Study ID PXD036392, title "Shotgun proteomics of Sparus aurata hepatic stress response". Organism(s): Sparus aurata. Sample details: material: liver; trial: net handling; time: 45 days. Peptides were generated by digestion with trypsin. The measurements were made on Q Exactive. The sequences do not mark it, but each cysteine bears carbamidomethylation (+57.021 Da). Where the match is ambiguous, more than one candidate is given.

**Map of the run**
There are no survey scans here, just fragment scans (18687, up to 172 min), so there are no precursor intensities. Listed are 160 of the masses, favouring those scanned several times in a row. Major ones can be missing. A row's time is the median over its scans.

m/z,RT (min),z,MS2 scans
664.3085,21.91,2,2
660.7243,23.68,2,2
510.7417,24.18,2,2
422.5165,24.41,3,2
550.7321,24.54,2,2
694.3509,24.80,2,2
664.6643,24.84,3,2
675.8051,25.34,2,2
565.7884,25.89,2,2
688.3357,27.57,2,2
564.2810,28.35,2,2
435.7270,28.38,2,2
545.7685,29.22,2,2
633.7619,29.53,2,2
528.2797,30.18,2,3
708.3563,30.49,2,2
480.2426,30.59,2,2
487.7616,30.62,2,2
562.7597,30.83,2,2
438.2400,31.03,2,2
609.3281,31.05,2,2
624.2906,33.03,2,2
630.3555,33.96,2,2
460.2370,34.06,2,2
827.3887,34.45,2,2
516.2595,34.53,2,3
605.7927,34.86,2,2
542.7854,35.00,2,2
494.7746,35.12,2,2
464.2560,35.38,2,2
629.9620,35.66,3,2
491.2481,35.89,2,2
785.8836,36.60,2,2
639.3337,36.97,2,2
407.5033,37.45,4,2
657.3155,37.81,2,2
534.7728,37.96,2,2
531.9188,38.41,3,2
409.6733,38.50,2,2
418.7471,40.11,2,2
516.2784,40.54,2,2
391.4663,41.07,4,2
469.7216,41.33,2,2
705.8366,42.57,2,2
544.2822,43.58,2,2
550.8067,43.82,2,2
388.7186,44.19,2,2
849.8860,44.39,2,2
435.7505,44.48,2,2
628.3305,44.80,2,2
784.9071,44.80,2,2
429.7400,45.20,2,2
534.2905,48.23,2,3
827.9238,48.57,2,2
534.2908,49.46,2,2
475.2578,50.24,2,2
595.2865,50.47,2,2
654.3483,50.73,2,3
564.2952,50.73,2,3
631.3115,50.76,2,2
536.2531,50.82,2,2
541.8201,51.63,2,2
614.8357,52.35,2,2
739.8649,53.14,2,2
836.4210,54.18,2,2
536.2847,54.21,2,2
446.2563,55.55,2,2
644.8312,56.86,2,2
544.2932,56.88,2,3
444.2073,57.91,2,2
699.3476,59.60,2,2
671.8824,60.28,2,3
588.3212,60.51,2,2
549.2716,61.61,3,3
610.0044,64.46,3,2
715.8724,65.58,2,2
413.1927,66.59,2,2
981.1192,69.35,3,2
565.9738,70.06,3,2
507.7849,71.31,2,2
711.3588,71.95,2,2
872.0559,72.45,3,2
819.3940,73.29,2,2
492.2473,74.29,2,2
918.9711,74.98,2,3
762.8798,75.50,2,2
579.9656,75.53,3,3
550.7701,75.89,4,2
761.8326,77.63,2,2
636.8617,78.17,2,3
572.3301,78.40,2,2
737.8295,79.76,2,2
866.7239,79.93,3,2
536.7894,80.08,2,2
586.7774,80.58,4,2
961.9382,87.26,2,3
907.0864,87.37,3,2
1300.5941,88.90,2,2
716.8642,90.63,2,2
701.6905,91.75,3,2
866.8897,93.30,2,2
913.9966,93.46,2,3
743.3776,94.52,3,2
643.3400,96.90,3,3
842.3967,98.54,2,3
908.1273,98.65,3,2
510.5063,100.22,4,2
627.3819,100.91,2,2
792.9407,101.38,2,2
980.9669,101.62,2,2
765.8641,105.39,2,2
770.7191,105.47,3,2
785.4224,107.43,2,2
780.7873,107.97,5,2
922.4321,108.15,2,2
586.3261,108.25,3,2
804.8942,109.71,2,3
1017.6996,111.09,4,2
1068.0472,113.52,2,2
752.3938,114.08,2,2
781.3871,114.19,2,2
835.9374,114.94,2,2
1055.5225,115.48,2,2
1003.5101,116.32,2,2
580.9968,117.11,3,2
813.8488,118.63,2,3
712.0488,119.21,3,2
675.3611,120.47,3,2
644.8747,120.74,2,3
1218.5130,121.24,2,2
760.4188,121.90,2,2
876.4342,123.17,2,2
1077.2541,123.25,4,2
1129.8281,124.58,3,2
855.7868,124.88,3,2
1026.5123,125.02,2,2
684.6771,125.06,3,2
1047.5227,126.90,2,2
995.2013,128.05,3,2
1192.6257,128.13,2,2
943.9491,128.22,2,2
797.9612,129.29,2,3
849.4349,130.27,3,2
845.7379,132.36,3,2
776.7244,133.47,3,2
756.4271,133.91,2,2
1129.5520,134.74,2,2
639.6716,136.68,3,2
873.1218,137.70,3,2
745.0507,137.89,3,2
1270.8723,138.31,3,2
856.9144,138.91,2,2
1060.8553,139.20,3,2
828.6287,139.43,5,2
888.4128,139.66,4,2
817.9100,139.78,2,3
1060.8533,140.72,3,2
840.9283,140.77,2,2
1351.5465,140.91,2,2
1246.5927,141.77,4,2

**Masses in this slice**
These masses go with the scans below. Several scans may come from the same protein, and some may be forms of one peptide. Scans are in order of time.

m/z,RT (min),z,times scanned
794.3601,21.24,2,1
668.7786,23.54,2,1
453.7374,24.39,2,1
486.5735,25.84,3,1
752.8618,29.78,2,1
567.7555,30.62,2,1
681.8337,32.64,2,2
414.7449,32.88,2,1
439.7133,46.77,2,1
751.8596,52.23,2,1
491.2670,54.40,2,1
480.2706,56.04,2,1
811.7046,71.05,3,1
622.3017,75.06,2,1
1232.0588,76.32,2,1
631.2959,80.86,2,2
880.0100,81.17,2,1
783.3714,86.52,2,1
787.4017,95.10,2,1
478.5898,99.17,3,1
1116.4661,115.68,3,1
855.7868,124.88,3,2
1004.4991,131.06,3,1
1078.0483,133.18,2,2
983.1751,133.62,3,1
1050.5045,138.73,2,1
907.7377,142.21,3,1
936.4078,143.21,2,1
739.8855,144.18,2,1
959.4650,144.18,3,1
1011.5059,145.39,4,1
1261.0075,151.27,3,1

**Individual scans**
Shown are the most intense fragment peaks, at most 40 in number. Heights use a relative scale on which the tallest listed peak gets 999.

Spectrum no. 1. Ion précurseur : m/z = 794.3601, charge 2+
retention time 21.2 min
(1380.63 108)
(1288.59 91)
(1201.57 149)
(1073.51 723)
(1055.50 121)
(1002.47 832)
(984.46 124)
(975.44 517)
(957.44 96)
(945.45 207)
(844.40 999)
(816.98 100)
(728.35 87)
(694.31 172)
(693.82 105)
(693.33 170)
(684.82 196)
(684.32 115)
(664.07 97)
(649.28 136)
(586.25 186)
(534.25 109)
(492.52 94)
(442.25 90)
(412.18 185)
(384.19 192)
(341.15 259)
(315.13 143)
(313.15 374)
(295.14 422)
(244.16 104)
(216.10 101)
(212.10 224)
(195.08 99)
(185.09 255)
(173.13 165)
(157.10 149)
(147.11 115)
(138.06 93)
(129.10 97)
Matched peaks:
844.40	y8
1002.47	y10
1073.51	y11
295.14	int(PSQ-H2O)
313.15	int(PSQ)
185.09	int(SP)
945.45	y9
684.82	y14-NH3(2+)
384.19	int(PSQA)
586.25	b6
693.33	y14(2+)
157.10	int(SP-CO)
1201.57	y12
984.46	y10-H2O
1055.50	y11-H2O
684.32	y14-H2O(2+)
147.11	y1
244.16	y2
216.10	int(SQ)
129.10	y1-H2O
1288.59	y13
Sequences that fit: {"DSPSQAGTPEAESSPK": "99%"}

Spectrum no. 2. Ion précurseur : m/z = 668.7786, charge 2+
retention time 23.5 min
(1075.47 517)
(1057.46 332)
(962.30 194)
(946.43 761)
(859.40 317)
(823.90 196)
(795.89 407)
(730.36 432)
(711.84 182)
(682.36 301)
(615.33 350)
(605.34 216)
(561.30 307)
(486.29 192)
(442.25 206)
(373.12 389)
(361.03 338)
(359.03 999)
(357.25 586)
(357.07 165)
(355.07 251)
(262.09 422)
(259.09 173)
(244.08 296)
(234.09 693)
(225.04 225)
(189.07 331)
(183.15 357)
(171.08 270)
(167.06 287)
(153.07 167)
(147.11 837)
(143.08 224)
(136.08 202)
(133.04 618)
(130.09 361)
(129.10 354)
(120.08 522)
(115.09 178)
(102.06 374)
Matched peaks:
147.11	y1
946.43	y8
234.09	a2
133.04	a1
357.25	y3
1075.47	y9
730.36	y6
262.09	b2
373.12	b3-H2O
102.06	Imm-E
130.09	y1-NH3
129.10	y1-H2O
615.33	y5
1057.46	y9-H2O
859.40	y7
244.08	b2-H2O
962.30	b8-H2O
486.29	y4
259.09	int(EE)
Sequences that fit: {"CTESEDEEPIK": "90%"}

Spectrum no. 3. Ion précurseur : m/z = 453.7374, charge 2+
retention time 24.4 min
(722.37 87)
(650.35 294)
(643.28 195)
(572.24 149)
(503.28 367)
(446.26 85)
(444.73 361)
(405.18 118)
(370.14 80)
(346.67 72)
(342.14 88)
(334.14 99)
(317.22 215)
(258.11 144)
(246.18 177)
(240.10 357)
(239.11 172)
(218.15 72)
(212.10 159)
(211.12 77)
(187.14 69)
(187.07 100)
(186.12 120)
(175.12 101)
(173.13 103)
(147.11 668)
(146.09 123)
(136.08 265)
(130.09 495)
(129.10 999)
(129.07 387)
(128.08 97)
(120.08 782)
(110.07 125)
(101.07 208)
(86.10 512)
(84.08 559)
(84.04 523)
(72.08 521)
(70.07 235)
Matched peaks:
129.10	y1-H2O
120.08	Imm-F
147.11	y1
84.08	Imm-K-NH3
84.04	Imm-E-H2O
72.08	Imm-V
130.09	y1-NH3
503.28	y5
444.73	parent-H2O(2+)
240.10	b2-NH3
650.35	y6
317.22	y3
101.07	a1
643.28	b6-H2O
246.18	y2
239.11	b2-H2O
572.24	b5-H2O
258.11	int(GEA)
405.18	int(FGEA)
187.07	int(GE)
334.14	int(FGE)
446.26	y4
Sequences that fit: {"QQFGEAVK": "99%"}

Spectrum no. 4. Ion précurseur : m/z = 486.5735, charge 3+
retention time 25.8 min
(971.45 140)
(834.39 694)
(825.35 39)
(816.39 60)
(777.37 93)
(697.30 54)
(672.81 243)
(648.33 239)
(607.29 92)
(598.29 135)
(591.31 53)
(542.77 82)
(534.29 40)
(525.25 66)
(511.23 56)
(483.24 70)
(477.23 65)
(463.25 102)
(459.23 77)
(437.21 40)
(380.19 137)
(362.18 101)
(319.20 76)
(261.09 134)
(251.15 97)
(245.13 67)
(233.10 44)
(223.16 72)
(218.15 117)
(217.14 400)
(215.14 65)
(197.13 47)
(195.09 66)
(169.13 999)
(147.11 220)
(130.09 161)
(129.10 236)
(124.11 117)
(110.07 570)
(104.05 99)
Matched peaks:
834.39	y10
110.07	Imm-H
217.14	a2
672.81	y14(2+)
648.33	y8
129.10	y1-H2O
147.11	y1
130.09	y1-NH3
971.45	y11
380.19	int(ELH)
598.29	y13-H2O(2+)
261.09	int(ME)
218.15	y2
463.25	y5
362.18	y12(3+)
104.05	Imm-M
251.15	int(LH)
777.37	y9
607.29	y13(2+)
542.77	y12(2+)
319.20	y3
223.16	int(LH-CO)
245.13	b2
195.09	int(HG)
477.23	y11-H2O(2+)
816.39	y10-H2O
511.23	int(MELH)
591.31	y7
233.10	int(ME-CO)
437.21	int(ELHG)
534.29	y6
Sequences that fit: {"LMELHGEGGAGSTAK": "99%"}

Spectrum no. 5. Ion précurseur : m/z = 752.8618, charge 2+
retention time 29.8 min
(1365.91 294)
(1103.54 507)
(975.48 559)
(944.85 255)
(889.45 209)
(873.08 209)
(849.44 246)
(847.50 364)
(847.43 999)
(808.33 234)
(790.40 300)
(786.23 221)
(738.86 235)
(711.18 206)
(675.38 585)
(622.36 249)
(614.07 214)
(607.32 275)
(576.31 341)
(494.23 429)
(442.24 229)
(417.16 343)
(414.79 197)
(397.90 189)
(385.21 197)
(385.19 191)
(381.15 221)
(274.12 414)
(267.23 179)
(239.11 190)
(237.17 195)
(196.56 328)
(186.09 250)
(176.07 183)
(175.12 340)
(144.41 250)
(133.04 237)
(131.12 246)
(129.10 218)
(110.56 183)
Matched peaks:
847.43	y8
675.38	y6
975.48	y9
1103.54	y11
274.12	b2
417.16	int(CQGA)
576.31	y5
175.12	y1
790.40	y7
133.04	Imm-C(cam)
Sequences that fit: {"ICQGAQGDVNSSLR": "99%"}

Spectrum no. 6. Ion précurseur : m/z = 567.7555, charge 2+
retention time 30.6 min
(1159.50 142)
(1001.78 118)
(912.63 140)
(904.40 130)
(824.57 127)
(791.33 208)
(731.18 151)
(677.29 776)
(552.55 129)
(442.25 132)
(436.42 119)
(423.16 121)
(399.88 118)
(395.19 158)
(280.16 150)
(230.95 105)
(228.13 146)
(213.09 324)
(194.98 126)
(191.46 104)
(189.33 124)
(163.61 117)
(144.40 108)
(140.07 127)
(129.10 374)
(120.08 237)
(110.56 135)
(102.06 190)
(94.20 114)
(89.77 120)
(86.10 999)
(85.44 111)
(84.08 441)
Matched peaks:
86.10	Imm-L/I
677.29	y5
213.09	b2-H2O
791.33	y6
102.06	a1
904.40	y7
Sequences that fit: {"ETLNPNMCR": "90%"}

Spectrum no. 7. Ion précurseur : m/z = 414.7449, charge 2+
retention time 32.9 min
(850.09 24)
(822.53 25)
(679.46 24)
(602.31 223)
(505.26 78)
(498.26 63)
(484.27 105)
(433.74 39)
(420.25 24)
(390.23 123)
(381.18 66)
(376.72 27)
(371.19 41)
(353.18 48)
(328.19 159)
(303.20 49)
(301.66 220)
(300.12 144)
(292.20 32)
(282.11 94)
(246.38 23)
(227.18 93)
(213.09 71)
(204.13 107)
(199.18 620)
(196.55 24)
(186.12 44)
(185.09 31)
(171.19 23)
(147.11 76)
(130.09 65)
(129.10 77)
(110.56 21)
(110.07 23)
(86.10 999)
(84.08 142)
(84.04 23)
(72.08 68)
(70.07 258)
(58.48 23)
Matched peaks:
86.10	Imm-L/I
199.18	a2
70.07	Imm-P
602.31	y6
301.66	y6(2+)
300.12	int(PDS)
84.08	Imm-K-NH3
390.23	y4
204.13	y2
282.11	int(PDS-H2O)
227.18	b2
505.26	y5
129.10	y1-H2O
147.11	y1
213.09	int(PD)
72.08	Imm-V
130.09	y1-NH3
303.20	y3
186.12	y2-H2O
185.09	int(PD-CO)
Sequences that fit: {"LIPDSVGK": "99%"}

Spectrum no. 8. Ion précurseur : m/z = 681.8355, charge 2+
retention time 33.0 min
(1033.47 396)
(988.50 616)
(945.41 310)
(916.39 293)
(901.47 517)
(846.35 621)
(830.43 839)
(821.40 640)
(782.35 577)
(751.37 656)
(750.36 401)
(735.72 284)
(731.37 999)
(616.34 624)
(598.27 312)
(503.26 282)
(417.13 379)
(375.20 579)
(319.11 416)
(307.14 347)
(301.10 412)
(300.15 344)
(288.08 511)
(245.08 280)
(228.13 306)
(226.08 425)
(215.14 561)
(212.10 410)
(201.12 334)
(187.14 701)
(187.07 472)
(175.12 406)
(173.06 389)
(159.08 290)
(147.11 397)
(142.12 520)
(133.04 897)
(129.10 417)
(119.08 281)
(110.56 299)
Matched peaks:
731.37	y6
133.04	Imm-C(cam)
830.43	y7
187.14	a2
616.34	y5
988.50	y9
375.20	y3
215.14	b2
901.47	y8
129.10	y1-H2O
319.11	int(CSA)
301.10	int(CSA-H2O)
147.11	y1
503.26	y4
Sequences that fit: {"ITCSAVDIQNNK": "99%"}

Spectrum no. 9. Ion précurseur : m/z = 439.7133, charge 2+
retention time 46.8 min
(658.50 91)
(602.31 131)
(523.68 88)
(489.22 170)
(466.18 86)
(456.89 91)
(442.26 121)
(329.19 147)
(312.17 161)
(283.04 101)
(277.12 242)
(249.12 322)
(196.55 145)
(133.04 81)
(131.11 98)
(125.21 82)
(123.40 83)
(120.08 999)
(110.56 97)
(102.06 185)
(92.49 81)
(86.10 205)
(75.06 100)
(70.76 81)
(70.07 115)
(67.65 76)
Matched peaks:
120.08	Imm-F
249.12	a2
277.12	b2
86.10	Imm-L/I
102.06	Imm-E
489.22	y4
312.17	y3-NH3
329.19	y3
602.31	y5
70.07	Imm-P
133.04	Imm-C(cam)
Sequences that fit: {"FELCPGR": "98%"}

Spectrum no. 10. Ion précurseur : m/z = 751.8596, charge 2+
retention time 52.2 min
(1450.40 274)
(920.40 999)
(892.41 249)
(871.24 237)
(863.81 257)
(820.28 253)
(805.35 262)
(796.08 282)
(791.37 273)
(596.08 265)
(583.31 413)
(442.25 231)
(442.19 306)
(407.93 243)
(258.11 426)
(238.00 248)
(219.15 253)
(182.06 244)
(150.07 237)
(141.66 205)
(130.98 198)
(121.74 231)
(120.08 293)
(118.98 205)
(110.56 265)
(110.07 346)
Matched peaks:
920.40	b8
258.11	y2-H2O
583.31	y5
791.37	b7
892.41	a8
Sequences that fit: {"VERADGYEPPIQE": "60%"}

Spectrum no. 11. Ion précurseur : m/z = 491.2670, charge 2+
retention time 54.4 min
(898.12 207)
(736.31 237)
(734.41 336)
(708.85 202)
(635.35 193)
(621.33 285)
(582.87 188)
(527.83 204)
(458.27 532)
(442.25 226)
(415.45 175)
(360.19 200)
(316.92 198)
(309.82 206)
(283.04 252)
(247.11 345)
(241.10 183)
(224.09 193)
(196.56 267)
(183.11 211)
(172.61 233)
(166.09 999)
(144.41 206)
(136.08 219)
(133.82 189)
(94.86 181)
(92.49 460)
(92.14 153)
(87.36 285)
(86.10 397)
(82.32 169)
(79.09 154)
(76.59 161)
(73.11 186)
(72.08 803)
Matched peaks:
458.27	b4
86.10	Imm-L/I
621.33	b5
136.08	Imm-Y
183.11	b2-H2O
Sequences that fit: {"ISRTYWR": "75%"}

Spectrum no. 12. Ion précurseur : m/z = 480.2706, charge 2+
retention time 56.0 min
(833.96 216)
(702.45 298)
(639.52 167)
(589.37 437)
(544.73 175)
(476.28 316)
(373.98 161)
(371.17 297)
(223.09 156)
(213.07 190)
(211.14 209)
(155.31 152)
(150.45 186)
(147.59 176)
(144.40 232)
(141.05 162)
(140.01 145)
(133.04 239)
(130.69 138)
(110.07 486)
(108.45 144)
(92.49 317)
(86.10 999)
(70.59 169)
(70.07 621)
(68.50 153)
Matched peaks:
86.10	Imm-L/I
70.07	Imm-P
589.37	y5
476.28	y4
702.45	y6
371.17	b3
133.04	a1
211.14	int(PI)
Sequences that fit: {"CPIISITR": "90%"}

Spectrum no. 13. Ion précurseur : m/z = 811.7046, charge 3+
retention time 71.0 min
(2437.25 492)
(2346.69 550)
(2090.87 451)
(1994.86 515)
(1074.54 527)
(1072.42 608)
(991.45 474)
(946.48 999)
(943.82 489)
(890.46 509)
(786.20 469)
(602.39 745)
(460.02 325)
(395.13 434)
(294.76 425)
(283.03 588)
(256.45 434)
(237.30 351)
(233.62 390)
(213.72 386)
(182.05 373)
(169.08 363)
Matched peaks: no assignments
Sequences that fit: no reliable match

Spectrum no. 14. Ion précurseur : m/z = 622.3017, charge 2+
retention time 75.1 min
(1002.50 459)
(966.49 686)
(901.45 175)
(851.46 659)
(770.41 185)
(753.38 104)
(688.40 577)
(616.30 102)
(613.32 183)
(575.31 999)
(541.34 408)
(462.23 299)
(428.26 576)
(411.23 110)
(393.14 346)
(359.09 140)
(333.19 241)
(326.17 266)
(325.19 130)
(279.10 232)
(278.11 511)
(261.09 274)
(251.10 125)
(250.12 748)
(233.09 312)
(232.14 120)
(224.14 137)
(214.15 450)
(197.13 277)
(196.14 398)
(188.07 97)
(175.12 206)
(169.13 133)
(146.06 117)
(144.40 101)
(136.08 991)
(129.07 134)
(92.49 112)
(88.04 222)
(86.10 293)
Matched peaks:
575.31	y5
136.08	Imm-Y
250.12	a2
966.49	y8
851.46	y7
688.40	y6
278.11	b2
393.14	b3
462.23	y4
86.10	Imm-L/I
261.09	b2-NH3
333.19	y3
279.10	int(YD)
88.04	Imm-D
175.12	y1
251.10	int(YD-CO)
232.14	y2
Sequences that fit: {"NYDYILETGR": "99%"}

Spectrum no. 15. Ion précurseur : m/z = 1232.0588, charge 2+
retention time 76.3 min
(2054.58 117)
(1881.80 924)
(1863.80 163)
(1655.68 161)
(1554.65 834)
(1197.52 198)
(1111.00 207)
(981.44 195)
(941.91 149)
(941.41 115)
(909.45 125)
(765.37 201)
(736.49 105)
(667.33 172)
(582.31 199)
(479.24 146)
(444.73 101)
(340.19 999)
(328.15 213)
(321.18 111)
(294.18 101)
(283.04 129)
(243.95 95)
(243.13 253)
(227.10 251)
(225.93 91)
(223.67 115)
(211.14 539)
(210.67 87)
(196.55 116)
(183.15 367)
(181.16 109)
Matched peaks:
340.19	b3
1881.80	y19
1554.65	y16
211.14	int(PL)
183.15	int(PL-CO)
243.13	b2
227.10	int(EP)
328.15	int(PET)
1111.00	y22(2+)
765.37	y9
582.31	b5
1197.52	y13
981.44	y11
667.33	int(PLEPET)
1863.80	y19-H2O
941.91	y19(2+)+i
479.24	y5
909.45	b8
941.41	y19(2+)
321.18	y3
Sequences that fit: {"LEPLEPETPMETDSESGAASASSK": "90%"}

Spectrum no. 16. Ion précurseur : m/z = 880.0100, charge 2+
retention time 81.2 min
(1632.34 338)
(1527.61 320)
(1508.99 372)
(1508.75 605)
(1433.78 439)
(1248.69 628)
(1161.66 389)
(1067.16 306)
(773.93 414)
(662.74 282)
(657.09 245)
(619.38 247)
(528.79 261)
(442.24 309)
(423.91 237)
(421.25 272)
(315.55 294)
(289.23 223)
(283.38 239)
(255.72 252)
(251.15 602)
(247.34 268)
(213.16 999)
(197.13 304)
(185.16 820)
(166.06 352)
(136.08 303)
Matched peaks:
213.16	b2
185.16	a2
1248.69	y11
1433.78	y13
773.93	y14(2+)
1161.66	y10
136.08	Imm-Y
Sequences that fit: {"IVIGQSYEGRPLSVLK": "90%"}

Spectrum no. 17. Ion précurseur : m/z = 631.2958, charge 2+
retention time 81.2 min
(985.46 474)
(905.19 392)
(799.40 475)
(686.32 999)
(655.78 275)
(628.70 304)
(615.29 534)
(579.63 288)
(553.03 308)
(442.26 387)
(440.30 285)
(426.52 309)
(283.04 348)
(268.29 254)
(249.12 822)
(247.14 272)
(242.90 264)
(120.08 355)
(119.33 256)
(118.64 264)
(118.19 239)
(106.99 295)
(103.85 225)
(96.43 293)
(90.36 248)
Matched peaks:
686.32	y5
249.12	a2
615.29	y4
799.40	y6
985.46	y8
120.08	Imm-F
Sequences that fit: {"EFADIAYNYR": "90%"}

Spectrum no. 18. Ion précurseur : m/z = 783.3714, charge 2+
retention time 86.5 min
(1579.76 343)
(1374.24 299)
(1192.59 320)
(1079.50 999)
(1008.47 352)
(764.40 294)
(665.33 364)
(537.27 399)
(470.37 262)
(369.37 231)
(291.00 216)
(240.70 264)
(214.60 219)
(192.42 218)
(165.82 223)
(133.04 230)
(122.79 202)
Matched peaks:
1079.50	y10
537.27	y5
665.33	y6
1008.47	y9
1192.59	y11
764.40	y7
133.04	Imm-C(cam)
Sequences that fit: {"GGVCIADEVQTGFGR": "90%"}

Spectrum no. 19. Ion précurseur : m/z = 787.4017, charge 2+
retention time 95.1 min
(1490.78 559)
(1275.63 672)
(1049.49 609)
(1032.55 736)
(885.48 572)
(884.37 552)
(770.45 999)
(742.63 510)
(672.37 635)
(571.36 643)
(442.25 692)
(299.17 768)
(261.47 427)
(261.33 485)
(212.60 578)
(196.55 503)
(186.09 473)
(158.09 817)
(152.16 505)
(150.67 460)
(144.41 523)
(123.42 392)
Matched peaks:
770.45	y7
158.09	a2
299.17	b3
1032.55	y9
1275.63	y12
571.36	y5
885.48	y8
186.09	b2
Sequences that fit: {"NALGADFDQAPSLVR": "90%"}

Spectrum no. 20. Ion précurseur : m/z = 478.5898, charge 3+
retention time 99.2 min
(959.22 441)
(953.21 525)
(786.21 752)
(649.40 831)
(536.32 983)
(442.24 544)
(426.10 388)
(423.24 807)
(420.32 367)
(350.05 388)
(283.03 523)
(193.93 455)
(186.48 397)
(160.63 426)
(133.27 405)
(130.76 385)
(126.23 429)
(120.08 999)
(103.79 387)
Matched peaks:
120.08	Imm-F
536.32	y4
649.40	y5
423.24	y3
Sequences that fit: {"LHTGNFDILTFR": "90%"}

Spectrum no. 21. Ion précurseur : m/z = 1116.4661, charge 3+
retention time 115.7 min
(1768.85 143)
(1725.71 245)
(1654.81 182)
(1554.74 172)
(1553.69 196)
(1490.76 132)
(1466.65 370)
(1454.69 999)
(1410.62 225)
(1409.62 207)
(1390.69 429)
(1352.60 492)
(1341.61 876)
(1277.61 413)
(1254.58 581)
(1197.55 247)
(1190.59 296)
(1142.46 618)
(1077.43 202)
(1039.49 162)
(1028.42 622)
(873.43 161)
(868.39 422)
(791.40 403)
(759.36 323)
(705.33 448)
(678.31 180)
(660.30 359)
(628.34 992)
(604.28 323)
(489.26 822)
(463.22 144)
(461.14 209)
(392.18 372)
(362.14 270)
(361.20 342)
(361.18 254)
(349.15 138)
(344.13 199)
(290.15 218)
Matched peaks:
489.26	y4
1028.42	y8
1142.46	y9
1352.60	y11
705.33	y6
868.39	y7
1466.65	y13
361.20	y2
604.28	y5
362.14	b3
1725.71	y16
1410.62	y12+i
461.14	int(CQGD)
1409.62	y12
1077.43	b11
344.13	b3-H2O
1553.69	y14
Sequences that fit: {"ETMVCAGGDGVISGCQGDSGGPLNCYTDGAWR": "90%"}

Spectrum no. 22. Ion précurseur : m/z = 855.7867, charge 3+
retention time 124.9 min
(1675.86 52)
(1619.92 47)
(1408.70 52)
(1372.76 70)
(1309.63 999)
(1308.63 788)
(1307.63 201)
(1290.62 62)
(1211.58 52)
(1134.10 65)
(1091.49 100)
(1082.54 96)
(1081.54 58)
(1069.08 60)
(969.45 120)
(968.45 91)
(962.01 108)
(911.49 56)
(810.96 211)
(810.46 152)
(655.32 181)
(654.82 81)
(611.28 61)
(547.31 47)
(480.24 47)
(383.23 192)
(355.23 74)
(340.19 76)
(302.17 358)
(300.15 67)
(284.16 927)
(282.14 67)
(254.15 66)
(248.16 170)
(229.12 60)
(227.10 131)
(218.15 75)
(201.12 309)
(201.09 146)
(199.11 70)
Matched peaks:
810.96	y14(2+)+i
248.16	y2
810.46	y14(2+)
201.09	b2
962.01	y17(2+)
300.15	b3
282.14	b3-H2O
1069.08	y19(2+)
911.49	y16(2+)
547.31	y5
1619.92	y14
Sequences that fit: {"EAVETITSDPLYYRPVAIALDTK": "90%"}

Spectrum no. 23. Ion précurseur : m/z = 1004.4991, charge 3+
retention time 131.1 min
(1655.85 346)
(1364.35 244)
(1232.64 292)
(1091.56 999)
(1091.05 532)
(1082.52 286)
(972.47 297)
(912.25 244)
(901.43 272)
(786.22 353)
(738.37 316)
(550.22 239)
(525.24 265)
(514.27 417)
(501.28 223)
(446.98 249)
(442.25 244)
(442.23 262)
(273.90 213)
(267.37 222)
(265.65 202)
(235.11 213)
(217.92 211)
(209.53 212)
Matched peaks:
1091.56	y21(2+)+i
1091.05	y21(2+)
514.27	y4
1655.85	y15
738.37	y6
972.47	y8
1082.52	y21-NH3(2+)
901.43	y7
550.22	b5
235.11	a2
Sequences that fit: {"FDTADPALPAASQAALSLEAVAYHSPNQR": "90%"}

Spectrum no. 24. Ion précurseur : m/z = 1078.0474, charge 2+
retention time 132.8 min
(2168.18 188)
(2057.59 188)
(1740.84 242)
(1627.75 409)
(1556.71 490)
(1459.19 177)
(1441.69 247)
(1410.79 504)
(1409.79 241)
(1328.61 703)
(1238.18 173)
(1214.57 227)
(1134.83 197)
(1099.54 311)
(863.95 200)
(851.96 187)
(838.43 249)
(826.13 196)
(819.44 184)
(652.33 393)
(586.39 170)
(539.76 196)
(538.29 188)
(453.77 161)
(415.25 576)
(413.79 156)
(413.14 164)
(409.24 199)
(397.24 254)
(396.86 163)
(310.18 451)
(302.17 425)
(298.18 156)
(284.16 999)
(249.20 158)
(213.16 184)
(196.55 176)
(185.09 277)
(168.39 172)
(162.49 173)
Matched peaks:
284.16	b3-H2O
1328.61	y11
415.25	b4
1556.71	y13
310.18	y2
302.17	b3
1627.75	y14
652.33	y5
1099.54	y9
185.09	b2-H2O
397.24	b4-H2O
838.43	y7
1441.69	y12
1740.84	y15
1214.57	y10
409.24	y3
538.29	y4
213.16	int(VL)
Sequences that fit: {"TTVLLADINDFNSVNEVYK": "99%"}

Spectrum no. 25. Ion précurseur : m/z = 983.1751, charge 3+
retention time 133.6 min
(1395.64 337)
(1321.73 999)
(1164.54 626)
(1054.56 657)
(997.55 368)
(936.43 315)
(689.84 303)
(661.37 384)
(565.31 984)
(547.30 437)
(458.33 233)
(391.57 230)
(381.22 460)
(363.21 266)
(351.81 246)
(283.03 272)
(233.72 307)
Matched peaks:
1321.73	y13
565.31	y5
1054.56	y10
381.22	y3
547.30	y5-H2O
661.37	y13(2+)
997.55	y9
363.21	y3-H2O
Sequences that fit: {"FTPPPGVTEEELDLTPAVGFTAIPSPHK": "60%"}

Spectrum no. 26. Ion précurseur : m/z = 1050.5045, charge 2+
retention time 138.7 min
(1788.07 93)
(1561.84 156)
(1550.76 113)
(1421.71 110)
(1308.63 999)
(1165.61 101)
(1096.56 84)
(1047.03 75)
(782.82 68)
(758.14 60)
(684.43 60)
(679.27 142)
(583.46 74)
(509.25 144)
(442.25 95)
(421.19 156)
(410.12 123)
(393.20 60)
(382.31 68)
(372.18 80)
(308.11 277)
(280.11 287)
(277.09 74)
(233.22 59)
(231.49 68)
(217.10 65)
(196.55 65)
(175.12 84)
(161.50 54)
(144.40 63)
Matched peaks:
1308.63	y11
280.11	a2
308.11	b2
421.19	b3
509.25	y4
679.27	b5
1550.76	y13
1421.71	y12
1096.56	y9
175.12	y1
372.18	int(IEE)
393.20	a3
Sequences that fit: {"CFIEEIPDETMIIGNYR": "90%"}

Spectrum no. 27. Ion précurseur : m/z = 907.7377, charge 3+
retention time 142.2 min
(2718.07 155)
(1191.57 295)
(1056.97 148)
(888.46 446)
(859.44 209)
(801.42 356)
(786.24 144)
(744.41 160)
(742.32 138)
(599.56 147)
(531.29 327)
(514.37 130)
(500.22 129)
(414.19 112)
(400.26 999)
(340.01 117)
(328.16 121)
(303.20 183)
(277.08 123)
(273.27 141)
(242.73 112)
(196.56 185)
Matched peaks: no assignments
Sequences that fit: unidentified

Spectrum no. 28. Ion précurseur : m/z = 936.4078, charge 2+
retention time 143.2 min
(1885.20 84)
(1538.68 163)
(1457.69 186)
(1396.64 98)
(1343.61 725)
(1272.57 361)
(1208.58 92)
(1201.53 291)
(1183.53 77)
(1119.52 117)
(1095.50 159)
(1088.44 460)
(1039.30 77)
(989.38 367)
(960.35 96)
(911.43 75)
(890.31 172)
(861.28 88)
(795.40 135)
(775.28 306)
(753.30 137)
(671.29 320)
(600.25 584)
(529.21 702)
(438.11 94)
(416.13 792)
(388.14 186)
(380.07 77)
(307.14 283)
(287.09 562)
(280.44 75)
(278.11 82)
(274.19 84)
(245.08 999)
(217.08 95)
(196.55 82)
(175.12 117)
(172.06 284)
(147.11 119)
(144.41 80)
Matched peaks: no assignments
Sequences that fit: no confident match

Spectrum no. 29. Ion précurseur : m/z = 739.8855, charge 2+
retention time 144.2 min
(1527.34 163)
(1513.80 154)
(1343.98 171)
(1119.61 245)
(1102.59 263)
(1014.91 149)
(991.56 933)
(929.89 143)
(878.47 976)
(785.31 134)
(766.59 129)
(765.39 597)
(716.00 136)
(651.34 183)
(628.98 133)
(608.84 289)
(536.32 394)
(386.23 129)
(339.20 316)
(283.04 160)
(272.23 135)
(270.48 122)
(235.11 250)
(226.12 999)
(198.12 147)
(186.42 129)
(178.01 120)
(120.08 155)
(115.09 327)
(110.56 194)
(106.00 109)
Matched peaks:
226.12	int(PQ)
878.47	y7
991.56	y8
765.39	y6
536.32	y4
339.20	int(PQL)
608.84	y10(2+)
1102.59	y9-NH3
235.11	a2
1119.61	y9
651.34	y5
120.08	Imm-F
198.12	int(PQ-CO)
Sequences that fit: {"DFPQLLNDTFLR": "99%"}

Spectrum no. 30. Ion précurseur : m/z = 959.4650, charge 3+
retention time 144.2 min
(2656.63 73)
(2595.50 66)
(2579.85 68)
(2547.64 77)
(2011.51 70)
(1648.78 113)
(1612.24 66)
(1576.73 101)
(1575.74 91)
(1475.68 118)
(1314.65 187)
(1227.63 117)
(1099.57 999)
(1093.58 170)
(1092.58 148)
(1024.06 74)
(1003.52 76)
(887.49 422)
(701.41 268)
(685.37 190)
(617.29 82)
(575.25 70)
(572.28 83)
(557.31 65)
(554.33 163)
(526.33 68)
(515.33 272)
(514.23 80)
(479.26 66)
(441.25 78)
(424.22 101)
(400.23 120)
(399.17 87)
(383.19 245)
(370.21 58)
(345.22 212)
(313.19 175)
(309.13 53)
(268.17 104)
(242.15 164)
Matched peaks:
1099.57	y9
887.49	y7
515.33	y5
701.41	y6
383.19	int(PVAD)
345.22	y3
685.37	b6
1314.65	y11
313.19	int(QAL)
242.15	b2
554.33	b5
1227.63	y10
268.17	int(PVA)
424.22	b4-NH3
1575.74	y13
399.17	int(PDW)
617.29	int(PVADYA)
441.25	b4
526.33	a5
370.21	b3
Sequences that fit: {"LQQALMPVADYATCSQPDWWGIAVR": "99%"}

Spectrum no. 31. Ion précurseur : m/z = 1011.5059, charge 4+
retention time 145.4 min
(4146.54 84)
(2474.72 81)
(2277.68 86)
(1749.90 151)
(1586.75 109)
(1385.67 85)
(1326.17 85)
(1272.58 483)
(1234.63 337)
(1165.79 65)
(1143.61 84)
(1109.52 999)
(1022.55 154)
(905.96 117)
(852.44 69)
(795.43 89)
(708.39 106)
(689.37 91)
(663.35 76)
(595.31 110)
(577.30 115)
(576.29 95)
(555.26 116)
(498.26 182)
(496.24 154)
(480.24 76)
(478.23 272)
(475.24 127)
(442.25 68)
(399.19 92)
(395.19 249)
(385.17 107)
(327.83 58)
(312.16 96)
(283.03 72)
Matched peaks:
1109.52	y9
1272.58	y10
478.23	int(SNLY)
395.19	int(PPAE)
498.26	b5-H2O
496.24	int(PPAET)
1749.90	b16
475.24	y4
555.26	y9(2+)
595.31	b6-H2O
1586.75	y13
708.39	b7-H2O
312.16	b3-H2O
576.29	y5
399.19	b4-H2O
689.37	y6
1385.67	y11
663.35	int(PLTDHV)
852.44	y7
Sequences that fit: {"LSESVPLTDHVQLGCIPPAETVLSNLYPCYITGWGR": "90%"}

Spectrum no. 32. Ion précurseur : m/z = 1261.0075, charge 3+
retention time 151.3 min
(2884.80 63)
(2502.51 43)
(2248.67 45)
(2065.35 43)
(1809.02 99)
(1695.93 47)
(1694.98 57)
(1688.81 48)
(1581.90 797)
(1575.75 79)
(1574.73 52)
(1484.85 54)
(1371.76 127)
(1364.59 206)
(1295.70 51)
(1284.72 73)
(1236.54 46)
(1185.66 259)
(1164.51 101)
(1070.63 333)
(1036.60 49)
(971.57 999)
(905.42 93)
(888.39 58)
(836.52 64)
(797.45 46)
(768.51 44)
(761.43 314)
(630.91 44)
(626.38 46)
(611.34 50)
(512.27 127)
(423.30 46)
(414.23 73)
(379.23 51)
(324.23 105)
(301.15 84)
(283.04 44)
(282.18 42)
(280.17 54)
Matched peaks:
971.57	y8
1581.90	y14
1070.63	y9
761.43	y6
1185.66	y10
1364.59	b13
1371.76	y12
512.27	int(PLSVD)
324.23	int(PLL)
1164.51	b11
1809.02	y16
905.42	b9
301.15	int(SVN)
1575.75	b15+i
414.23	int(SVNL)
1284.72	y11
888.39	b9-NH3
1694.98	y15
1484.85	y13
1574.73	b15
611.34	int(PLSVDV)
423.30	int(PLLV)
Sequences that fit: {"AVGMFNDGICVAEPLLVSVNLPLSVDVPLPYQVVR": "90%"}

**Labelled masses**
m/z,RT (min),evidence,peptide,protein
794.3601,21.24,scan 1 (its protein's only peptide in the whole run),DSPSQAGTPEAESSPK,PPFIA1 (rests on one peptide)
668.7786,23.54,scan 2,CTESEDEEPIK,USP14
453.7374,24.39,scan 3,QQFGEAVK,napsa
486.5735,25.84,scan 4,LMELHGEGGAGSTAK,RPS3A
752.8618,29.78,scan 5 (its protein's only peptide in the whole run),ICQGAQGDVNSSLR,Torsin-1A-interacting protein 2-like (A0A671V9B6) (rests on one peptide)
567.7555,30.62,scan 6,ETLNPNMCR,Cytochrome P450 2K1-like (A0A671YLX0)
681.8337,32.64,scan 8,ITCSAVDIQNNK,Complement component 5 (A0A671TKG8)
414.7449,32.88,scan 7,LIPDSVGK,RPS3A
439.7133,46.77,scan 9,FELCPGR,NANS
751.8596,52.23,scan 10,VERADGYEPPIQE (uncertain),"RPS3A, if the peptide is right"
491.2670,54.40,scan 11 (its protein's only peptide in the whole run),ISRTYWR (uncertain),"KIF7, if the peptide is right (rests on one peptide)"
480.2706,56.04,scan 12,CPIISITR,PKLR
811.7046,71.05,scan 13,unlabelled,-
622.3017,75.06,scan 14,NYDYILETGR,GNMT
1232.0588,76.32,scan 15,LEPLEPETPMETDSESGAASASSK,USP14
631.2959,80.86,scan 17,EFADIAYNYR,PAH
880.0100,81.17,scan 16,IVIGQSYEGRPLSVLK,CPA1
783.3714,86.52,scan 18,GGVCIADEVQTGFGR,AGXT2
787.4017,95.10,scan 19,NALGADFDQAPSLVR,Complement component 5 (A0A671TKG8)
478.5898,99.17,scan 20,LHTGNFDILTFR,AGXT2
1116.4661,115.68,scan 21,ETMVCAGGDGVISGCQGDSGGPLNCYTDGAWR,Elastase-1-like (A0A671XNM8)
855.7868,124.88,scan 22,EAVETITSDPLYYRPVAIALDTK,PKLR
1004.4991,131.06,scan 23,FDTADPALPAASQAALSLEAVAYHSPNQR,Complement component 5 (A0A671TKG8)
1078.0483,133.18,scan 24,TTVLLADINDFNSVNEVYK,RIDA
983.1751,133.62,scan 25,FTPPPGVTEEELDLTPAVGFTAIPSPHK (uncertain),"Cytochrome P450 2K1-like (A0A671YLX0), if the peptide is right"
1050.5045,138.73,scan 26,CFIEEIPDETMIIGNYR,TMED9
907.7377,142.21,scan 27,unlabelled,-
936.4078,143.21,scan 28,unlabelled,-
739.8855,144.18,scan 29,DFPQLLNDTFLR,UROD
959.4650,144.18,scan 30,LQQALMPVADYATCSQPDWWGIAVR,ela3l
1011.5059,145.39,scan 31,LSESVPLTDHVQLGCIPPAETVLSNLYPCYITGWGR,ela3l
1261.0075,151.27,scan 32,AVGMFNDGICVAEPLLVSVNLPLSVDVPLPYQVVR,Complement component 5 (A0A671TKG8)

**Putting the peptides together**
- Scans 2 and 15: 2 peptides of Ubiquitin carboxyl-terminal hydrolase (USP14, A0A671Y160). These scans cover residues 215-238 and 256-266 of its 491 residues.
- Scans 4 and 7: 2 peptides of Small ribosomal subunit protein eS1 (RPS3A, A0A671TUS6). These scans cover residues 188-195 and 228-242 of its 266 residues. Scan 10 may belong here too.
- Scans 8, 19, 23 and 32: 4 peptides of Complement component 5 (c5, A0A671TKG8). These scans cover residues 437-465, 754-768, 804-838 and 1616-1627 of its 1691 residues.
- Scans 12 and 22: 2 peptides of Pyruvate kinase (PKLR, A0A671X2A5). These scans cover residues 140-162 and 496-503 of its 579 residues.
- Scans 18 and 20: 2 peptides of Alanine--glyoxylate aminotransferase 2, mitochondrial (AGXT2, A0A671W0F8). These scans cover residues 188-199 and 319-333 of its 516 residues.
- Scans 30 and 31: 2 peptides of Elastase 3 like (ela3l, A0A671XWU4). These scans cover residues 127-162 and 173-197 of its 269 residues.